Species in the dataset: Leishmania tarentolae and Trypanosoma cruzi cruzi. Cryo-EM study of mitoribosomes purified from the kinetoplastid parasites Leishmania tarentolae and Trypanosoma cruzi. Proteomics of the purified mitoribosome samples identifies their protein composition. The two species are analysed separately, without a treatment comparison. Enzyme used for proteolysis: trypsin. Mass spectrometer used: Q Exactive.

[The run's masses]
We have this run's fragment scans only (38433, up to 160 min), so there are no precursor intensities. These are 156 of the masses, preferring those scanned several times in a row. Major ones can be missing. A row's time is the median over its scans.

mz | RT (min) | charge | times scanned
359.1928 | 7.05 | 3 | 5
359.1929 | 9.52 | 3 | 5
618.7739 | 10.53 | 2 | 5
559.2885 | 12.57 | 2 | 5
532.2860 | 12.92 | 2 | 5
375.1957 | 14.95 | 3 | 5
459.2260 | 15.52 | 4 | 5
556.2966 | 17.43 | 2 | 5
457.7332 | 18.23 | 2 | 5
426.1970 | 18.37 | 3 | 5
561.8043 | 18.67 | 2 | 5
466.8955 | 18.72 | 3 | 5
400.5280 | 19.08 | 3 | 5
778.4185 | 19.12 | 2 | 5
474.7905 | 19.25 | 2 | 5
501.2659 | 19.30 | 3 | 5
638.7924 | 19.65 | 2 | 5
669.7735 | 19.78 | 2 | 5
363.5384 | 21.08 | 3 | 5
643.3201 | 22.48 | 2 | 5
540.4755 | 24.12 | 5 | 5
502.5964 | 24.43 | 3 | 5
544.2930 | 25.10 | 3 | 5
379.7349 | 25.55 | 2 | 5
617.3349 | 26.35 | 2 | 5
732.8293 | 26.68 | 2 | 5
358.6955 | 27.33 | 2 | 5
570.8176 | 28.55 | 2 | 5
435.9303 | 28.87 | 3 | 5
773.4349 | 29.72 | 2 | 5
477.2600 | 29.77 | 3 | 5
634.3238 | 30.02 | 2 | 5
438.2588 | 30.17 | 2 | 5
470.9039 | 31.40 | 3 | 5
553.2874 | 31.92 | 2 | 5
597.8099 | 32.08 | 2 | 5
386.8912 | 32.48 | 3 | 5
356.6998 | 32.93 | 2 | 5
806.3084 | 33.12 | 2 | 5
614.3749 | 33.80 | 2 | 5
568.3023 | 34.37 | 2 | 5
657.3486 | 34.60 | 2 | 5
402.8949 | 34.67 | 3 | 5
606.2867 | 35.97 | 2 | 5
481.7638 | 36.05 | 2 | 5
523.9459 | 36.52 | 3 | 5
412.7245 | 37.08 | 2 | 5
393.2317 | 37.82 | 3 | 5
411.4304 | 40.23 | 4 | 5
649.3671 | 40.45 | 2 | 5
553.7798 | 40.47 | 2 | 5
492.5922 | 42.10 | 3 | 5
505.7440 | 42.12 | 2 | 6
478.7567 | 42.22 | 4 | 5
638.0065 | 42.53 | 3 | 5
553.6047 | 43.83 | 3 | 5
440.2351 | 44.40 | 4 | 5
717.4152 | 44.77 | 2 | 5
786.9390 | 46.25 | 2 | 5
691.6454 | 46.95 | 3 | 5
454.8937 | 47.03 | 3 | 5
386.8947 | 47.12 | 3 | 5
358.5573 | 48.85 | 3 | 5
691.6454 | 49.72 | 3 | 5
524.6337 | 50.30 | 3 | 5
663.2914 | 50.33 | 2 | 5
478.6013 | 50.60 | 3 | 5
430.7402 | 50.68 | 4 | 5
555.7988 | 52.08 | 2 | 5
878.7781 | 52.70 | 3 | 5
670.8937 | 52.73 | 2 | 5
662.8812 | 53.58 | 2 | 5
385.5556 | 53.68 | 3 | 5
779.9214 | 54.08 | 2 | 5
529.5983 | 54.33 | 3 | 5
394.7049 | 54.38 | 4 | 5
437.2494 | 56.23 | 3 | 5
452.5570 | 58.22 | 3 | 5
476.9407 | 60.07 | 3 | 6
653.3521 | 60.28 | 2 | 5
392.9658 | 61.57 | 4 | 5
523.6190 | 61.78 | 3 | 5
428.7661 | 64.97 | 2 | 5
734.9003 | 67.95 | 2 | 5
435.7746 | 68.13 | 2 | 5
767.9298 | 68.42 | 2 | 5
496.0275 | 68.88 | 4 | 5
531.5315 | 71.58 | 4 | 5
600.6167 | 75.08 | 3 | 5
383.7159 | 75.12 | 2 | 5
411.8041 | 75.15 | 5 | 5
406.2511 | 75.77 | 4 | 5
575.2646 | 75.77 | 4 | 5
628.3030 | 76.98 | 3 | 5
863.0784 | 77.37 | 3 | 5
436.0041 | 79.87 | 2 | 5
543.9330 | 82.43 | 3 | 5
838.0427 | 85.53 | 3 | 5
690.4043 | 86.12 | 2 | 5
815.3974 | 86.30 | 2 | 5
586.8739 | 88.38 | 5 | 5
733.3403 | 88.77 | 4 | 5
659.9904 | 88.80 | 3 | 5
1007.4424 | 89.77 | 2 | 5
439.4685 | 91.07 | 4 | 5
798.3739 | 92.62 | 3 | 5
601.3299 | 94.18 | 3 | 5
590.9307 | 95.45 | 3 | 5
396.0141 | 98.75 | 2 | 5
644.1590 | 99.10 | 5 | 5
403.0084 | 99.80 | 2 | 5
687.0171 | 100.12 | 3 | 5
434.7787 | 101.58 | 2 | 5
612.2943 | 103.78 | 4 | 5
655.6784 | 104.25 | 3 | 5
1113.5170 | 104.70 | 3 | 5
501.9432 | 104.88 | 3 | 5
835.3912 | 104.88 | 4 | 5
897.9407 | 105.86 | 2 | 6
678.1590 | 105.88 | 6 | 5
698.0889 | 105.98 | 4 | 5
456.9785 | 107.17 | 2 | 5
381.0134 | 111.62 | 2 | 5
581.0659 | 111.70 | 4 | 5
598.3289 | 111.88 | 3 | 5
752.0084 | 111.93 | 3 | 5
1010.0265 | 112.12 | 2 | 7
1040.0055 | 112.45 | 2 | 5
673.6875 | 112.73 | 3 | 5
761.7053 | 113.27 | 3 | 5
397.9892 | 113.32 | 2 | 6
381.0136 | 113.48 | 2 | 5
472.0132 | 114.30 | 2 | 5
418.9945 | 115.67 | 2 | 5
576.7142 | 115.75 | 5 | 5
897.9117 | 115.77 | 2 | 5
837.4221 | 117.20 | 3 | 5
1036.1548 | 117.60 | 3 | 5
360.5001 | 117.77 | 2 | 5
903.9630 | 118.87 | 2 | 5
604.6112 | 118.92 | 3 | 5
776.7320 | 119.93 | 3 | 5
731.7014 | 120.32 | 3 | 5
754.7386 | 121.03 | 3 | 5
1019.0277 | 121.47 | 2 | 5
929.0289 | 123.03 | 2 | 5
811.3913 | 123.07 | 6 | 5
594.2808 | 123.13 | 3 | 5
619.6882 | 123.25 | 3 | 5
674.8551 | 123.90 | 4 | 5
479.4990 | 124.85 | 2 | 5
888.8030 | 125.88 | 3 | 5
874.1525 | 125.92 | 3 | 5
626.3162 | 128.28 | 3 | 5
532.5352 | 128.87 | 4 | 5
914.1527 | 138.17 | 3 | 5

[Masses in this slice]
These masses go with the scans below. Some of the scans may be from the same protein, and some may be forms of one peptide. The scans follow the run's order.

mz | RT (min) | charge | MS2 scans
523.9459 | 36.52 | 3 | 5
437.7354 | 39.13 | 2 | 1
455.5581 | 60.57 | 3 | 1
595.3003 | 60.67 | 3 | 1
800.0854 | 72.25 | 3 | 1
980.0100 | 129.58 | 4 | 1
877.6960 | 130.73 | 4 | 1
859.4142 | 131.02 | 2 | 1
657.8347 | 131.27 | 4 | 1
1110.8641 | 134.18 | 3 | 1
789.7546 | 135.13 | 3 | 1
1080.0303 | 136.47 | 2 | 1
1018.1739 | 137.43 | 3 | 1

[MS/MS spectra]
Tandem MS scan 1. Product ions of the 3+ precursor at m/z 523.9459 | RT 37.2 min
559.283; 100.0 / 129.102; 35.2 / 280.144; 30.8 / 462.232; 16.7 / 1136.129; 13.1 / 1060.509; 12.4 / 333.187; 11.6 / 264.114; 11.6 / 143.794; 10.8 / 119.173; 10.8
Possible peptides:
* KAPKQEESLPETGR, tentative
Protein: RNA helicase (ECC02_002553, A0A7J6YC76, Trypanosoma cruzi), if the peptide is right
Explained peaks:
280.144  y5^2+
333.187  y3
462.232  y4
559.283  y5

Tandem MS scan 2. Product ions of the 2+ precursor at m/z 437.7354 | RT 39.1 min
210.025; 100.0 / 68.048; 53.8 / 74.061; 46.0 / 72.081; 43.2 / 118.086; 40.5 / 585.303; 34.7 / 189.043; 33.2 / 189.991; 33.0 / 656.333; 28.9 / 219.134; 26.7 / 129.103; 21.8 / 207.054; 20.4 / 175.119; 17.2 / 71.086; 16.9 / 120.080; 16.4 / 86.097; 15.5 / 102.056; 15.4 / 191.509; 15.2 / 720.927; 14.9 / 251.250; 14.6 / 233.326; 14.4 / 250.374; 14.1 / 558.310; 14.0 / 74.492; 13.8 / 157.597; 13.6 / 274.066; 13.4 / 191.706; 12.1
Possible peptides:
* RAEVEATV, tentative
Protein: RNA helicase (ECC02_002553, A0A7J6YC76, Trypanosoma cruzi), if the peptide is right
Explained peaks:
72.081  imm V
74.061  imm T
102.056  imm E
118.086  y1
219.134  y2
585.303  b5
656.333  b6

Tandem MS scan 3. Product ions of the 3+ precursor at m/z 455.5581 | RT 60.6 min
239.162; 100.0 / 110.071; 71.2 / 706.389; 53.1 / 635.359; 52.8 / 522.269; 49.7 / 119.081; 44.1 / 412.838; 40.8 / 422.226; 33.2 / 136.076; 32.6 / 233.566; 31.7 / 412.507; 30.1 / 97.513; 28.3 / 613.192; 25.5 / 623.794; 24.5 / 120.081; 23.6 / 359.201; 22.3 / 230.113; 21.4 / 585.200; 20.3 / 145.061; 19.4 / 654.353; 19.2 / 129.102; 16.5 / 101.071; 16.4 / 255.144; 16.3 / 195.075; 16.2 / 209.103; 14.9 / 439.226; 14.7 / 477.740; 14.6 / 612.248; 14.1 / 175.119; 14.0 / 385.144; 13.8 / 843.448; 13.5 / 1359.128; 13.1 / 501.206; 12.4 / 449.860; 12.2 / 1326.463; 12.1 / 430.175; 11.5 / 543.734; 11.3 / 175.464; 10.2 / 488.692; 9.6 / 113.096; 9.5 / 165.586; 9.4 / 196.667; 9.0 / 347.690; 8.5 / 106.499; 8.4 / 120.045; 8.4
Possible peptides:
* TQYEHALYSPR, firm
Protein: RNA helicase (ECC02_002553, A0A7J6YC76, Trypanosoma cruzi)
Explained peaks:
101.071  imm Q
110.071  imm H
136.076  imm Y
175.119  y1
230.113  b2
255.144  y2-NH3
359.201  y3
422.226  y7^2+
430.175  int. YEH
477.740  y8-H2O^2+
501.206  int. YEHA
522.269  y4
623.794  y10-NH3^2+
635.359  y5
706.389  y6
843.448  y7

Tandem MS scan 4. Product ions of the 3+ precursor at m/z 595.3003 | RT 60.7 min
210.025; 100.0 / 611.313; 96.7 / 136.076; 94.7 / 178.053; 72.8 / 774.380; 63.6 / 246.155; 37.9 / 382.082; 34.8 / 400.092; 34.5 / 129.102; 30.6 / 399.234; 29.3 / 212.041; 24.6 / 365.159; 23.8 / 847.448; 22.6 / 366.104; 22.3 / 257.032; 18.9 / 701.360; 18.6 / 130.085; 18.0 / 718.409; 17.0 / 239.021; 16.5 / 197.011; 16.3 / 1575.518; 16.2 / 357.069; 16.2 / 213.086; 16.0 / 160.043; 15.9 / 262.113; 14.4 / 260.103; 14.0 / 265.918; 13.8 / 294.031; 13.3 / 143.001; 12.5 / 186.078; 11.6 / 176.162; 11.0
Possible peptides:
* RIEPDYYETEKNVK, good
Protein: RNA helicase (ECC02_002553, A0A7J6YC76, Trypanosoma cruzi)
Explained peaks:
129.102  y1-H2O
130.085  y1-NH3
136.076  imm Y
399.234  b3
611.313  b5
718.409  y6
774.380  b6
847.448  y7

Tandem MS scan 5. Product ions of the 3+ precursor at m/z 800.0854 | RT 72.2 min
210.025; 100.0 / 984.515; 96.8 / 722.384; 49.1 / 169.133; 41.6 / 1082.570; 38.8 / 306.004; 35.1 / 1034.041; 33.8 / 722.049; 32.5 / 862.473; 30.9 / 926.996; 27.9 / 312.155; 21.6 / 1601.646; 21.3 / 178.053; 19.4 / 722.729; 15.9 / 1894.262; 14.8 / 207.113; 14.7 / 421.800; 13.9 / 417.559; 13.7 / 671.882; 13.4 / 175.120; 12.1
Possible peptides:
* YAPVDESSNISPSTKSPPPLRR, good
Protein: RNA helicase (ECC02_002553, A0A7J6YC76, Trypanosoma cruzi)
Explained peaks:
175.120  y1
207.113  a2
312.155  int. PVD
722.049  y20^3+
722.384  y20^3+ isotope
862.473  y16^2+
926.996  y17^2+
984.515  y18^2+
1034.041  y19^2+
1082.570  y20^2+

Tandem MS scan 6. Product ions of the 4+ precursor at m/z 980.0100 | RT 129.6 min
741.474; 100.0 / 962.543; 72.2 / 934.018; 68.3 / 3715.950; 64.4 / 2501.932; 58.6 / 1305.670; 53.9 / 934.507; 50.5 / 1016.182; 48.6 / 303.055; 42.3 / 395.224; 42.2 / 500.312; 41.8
Possible peptides:
* IHRVIDDLPDMEGEEVAKPQEWGATKVEPVGLLSR with an M+3 precursor, tentative
Protein: RNA helicase (ECC02_002553, A0A7J6YC76, Trypanosoma cruzi), if the peptide is right
Explained peaks:
741.474  y7
934.018  y17^2+
962.543  b8
1305.670  b11

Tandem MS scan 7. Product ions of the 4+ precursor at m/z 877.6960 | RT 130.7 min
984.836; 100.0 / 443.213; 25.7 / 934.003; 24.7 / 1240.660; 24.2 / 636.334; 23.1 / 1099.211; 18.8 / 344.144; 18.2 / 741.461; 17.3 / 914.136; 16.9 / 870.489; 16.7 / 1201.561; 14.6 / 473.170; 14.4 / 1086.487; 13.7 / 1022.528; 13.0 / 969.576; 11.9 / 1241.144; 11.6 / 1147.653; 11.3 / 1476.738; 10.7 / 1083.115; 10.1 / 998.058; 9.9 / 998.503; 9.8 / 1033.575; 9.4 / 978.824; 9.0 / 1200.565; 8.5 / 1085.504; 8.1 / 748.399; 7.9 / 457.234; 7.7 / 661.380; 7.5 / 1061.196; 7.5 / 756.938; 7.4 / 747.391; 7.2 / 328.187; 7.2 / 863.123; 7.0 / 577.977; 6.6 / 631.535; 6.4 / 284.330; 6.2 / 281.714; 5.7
Possible peptides:
* VIDDLPDMEGEEVAKPQEWGATKVEPVGLLSR, good
Protein: RNA helicase (ECC02_002553, A0A7J6YC76, Trypanosoma cruzi)
Explained peaks:
328.187  b3
344.144  int. IDD
443.213  b4
473.170  int. PDME
741.461  y7
756.938  y14^2+
914.136  y25^3+
934.003  y17^2+
969.576  y9
984.836  y27^3+
998.058  y18^2+
1022.528  y28^3+
1033.575  y19^2+
1083.115  y20^2+
1099.211  y30^3+
1240.660  y23^2+
1476.738  y27^2+

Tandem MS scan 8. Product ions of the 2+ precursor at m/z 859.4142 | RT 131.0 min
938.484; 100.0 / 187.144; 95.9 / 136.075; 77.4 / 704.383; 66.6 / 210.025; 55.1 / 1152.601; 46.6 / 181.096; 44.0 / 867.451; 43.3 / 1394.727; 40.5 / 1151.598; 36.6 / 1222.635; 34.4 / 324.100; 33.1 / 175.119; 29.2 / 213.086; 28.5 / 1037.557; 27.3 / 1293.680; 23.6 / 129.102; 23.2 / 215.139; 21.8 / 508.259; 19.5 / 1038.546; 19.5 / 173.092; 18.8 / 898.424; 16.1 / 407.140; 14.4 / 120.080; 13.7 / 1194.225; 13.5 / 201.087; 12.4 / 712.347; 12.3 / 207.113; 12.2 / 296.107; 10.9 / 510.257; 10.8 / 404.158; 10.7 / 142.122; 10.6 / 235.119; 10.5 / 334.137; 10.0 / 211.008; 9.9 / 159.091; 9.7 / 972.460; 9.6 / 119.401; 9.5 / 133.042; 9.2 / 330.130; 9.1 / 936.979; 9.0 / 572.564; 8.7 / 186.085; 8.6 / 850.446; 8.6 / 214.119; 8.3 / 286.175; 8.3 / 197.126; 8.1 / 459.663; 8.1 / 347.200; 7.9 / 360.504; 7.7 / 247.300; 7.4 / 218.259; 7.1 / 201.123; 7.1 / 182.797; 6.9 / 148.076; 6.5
Possible peptides:
* YC[Carbamidomethyl]TAANVAYPVFWR, firm
Protein: RNA helicase (ECC02_002553, A0A7J6YC76, Trypanosoma cruzi)
Explained peaks:
120.080  imm F
133.042  imm C(cam)
136.075  imm Y
159.091  imm W
173.092  int. TA
175.119  y1
186.085  int. AN
197.126  int. PV
214.119  int. NV
296.107  a2
324.100  b2
404.158  int. C[Carbamidomethyl]TAA
407.140  b3-H2O
704.383  y5
867.451  y6
938.484  y7
1037.557  y8
1151.598  y9
1152.601  y9 isotope
1222.635  y10
1293.680  y11
1394.727  y12

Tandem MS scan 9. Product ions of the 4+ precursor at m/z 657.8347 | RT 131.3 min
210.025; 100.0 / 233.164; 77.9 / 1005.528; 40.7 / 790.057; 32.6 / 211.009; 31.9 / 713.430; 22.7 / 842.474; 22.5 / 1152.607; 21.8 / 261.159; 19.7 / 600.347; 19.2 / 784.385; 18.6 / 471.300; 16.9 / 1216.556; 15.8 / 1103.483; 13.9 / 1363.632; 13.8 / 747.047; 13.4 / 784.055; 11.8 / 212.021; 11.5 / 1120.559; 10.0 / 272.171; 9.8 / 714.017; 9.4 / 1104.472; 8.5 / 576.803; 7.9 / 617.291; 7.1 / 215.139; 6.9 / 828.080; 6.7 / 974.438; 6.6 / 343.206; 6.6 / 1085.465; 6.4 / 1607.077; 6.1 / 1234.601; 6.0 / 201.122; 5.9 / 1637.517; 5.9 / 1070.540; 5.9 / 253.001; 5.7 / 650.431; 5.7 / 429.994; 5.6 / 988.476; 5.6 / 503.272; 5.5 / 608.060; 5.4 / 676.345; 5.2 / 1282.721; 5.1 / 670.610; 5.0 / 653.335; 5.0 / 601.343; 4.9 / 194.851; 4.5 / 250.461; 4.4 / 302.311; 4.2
Possible peptides:
* FIEVNTMREENIFYELEKAPR, firm
Protein: RNA helicase (ECC02_002553, A0A7J6YC76, Trypanosoma cruzi)
Explained peaks:
233.164  a2
261.159  b2
272.171  y2
343.206  y3
471.300  y4
503.272  y8^2+
576.803  y9^2+
600.347  y5
653.335  precursor-H2O^4+
713.430  y6
714.017  y17^3+
747.047  y18^3+
790.057  y19^3+
842.474  y7
1005.528  y8
1070.540  y17^2+
1120.559  b9
1152.607  y9
1363.632  b11

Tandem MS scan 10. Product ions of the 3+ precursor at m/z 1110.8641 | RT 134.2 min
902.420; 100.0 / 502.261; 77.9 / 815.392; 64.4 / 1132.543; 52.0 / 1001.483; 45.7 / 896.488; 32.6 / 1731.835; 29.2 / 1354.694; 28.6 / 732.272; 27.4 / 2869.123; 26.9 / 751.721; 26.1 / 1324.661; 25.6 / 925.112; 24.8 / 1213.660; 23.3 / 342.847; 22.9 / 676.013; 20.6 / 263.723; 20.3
Possible peptides:
* ESIPKELWELEPDSPDGYIMVSPTDPETR, tentative
Protein: RNA helicase (ECC02_002553, A0A7J6YC76, Trypanosoma cruzi), if the peptide is right
Explained peaks:
502.261  y4
815.392  y7
902.420  y8
1001.483  y9
1132.543  y10
1354.694  b11

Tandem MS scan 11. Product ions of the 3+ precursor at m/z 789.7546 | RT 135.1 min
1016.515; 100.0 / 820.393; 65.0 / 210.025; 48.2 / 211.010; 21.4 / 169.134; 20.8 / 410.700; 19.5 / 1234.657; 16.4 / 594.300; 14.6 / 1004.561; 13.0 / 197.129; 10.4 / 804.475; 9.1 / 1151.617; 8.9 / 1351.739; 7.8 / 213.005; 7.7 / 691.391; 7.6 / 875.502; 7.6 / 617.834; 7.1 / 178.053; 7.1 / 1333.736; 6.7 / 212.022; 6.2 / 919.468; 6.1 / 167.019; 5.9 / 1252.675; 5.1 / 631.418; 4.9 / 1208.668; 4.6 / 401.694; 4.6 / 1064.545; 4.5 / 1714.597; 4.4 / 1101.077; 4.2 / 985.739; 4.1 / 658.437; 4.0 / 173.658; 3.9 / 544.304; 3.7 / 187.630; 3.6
Possible peptides:
* GLGNVLHIAEFTVPVPESFGQR, good
Protein: RNA helicase (ECC02_002553, A0A7J6YC76, Trypanosoma cruzi)
Explained peaks:
169.134  int. VP-CO
197.129  int. VP
401.694  y7-H2O^2+
410.700  y7^2+
594.300  y5
617.834  b12-H2O^2+
691.391  b7
804.475  b8
820.393  y7
875.502  b9
919.468  y8
1004.561  b10
1016.515  y9
1151.617  b11
1234.657  b12-H2O
1252.675  b12
1333.736  b13-H2O
1351.739  b13

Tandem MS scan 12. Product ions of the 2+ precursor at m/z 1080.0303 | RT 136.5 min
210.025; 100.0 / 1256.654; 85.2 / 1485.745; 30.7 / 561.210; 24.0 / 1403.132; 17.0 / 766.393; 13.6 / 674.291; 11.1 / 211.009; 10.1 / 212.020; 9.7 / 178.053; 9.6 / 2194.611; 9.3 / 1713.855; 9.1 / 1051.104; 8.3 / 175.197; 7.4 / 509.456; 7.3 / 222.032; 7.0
Possible peptides:
* TSQEDITQPFFVYDELVK, good
Protein: RNA helicase (ECC02_002553, A0A7J6YC76, Trypanosoma cruzi)
Explained peaks:
561.210  b5
674.291  b6
766.393  y6
1256.654  y10
1485.745  y12
1713.855  y14

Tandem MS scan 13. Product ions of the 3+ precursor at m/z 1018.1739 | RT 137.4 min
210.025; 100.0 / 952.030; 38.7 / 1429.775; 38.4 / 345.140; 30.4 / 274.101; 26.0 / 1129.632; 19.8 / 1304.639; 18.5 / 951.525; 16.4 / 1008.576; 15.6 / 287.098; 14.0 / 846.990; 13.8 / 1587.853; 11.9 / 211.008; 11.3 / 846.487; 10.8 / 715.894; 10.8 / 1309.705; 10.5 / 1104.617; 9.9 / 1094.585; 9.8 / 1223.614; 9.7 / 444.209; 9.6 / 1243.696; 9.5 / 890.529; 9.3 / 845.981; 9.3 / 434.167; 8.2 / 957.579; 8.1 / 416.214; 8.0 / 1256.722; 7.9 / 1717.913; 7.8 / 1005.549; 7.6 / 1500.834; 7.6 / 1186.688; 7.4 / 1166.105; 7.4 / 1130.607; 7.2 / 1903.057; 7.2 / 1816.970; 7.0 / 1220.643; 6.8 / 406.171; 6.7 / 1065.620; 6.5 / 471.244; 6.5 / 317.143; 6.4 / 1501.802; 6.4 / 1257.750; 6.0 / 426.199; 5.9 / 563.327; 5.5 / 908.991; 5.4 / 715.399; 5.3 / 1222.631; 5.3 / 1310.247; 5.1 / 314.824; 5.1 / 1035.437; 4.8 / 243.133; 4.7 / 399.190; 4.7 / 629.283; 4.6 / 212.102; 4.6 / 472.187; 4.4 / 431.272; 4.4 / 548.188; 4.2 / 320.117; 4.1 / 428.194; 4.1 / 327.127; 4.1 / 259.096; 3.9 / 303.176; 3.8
Possible peptides:
* TGDAVYDAALEEVESAPIDVDAKQFLQR with an M+2 precursor, good
Protein: RNA helicase (ECC02_002553, A0A7J6YC76, Trypanosoma cruzi)
Explained peaks:
274.101  b3
303.176  y2
327.127  b4-H2O
345.140  b4
416.214  a5
426.199  b5-H2O
444.209  b5
471.244  int. LEEV
563.327  y4
715.399  y12^2+
715.894  y12^2+ isotope
890.529  y7
1005.549  y8
1104.617  y9
1222.631  y22^2+
1429.775  y12
1500.834  y13
1587.853  y14

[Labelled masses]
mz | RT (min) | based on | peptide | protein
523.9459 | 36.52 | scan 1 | KAPKQEESLPETGR (uncertain) | RNA helicase (A0A7J6YC76), if the peptide is right
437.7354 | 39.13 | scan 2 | RAEVEATV (uncertain) | RNA helicase (A0A7J6YC76), if the peptide is right
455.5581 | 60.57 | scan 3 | TQYEHALYSPR | RNA helicase (A0A7J6YC76)
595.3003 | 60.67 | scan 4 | RIEPDYYETEKNVK | RNA helicase (A0A7J6YC76)
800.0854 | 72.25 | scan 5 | YAPVDESSNISPSTKSPPPLRR | RNA helicase (A0A7J6YC76)
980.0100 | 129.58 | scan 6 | IHRVIDDLPDMEGEEVAKPQEWGATKVEPVGLLSR with an M+3 precursor (uncertain) | RNA helicase (A0A7J6YC76), if the peptide is right
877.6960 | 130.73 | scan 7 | VIDDLPDMEGEEVAKPQEWGATKVEPVGLLSR | RNA helicase (A0A7J6YC76)
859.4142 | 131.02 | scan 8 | YC[Carbamidomethyl]TAANVAYPVFWR | RNA helicase (A0A7J6YC76)
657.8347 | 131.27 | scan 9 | FIEVNTMREENIFYELEKAPR | RNA helicase (A0A7J6YC76)
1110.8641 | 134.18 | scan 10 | ESIPKELWELEPDSPDGYIMVSPTDPETR (uncertain) | RNA helicase (A0A7J6YC76), if the peptide is right
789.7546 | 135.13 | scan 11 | GLGNVLHIAEFTVPVPESFGQR | RNA helicase (A0A7J6YC76)
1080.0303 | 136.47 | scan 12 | TSQEDITQPFFVYDELVK | RNA helicase (A0A7J6YC76)
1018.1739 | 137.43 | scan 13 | TGDAVYDAALEEVESAPIDVDAKQFLQR with an M+2 precursor | RNA helicase (A0A7J6YC76)

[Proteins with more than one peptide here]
- Scans 3, 4, 5, 7, 8, 9, 11, 12 and 13: 9 peptides of RNA helicase (ECC02_002553, A0A7J6YC76, Trypanosoma cruzi). These scans cover residues 625-635, 742-763, 851-872, 976-1038, 1088-1101, 1260-1291 and 2005-2022 of its 2180 residues. Scans 1, 2, 6 and 10 may belong here too.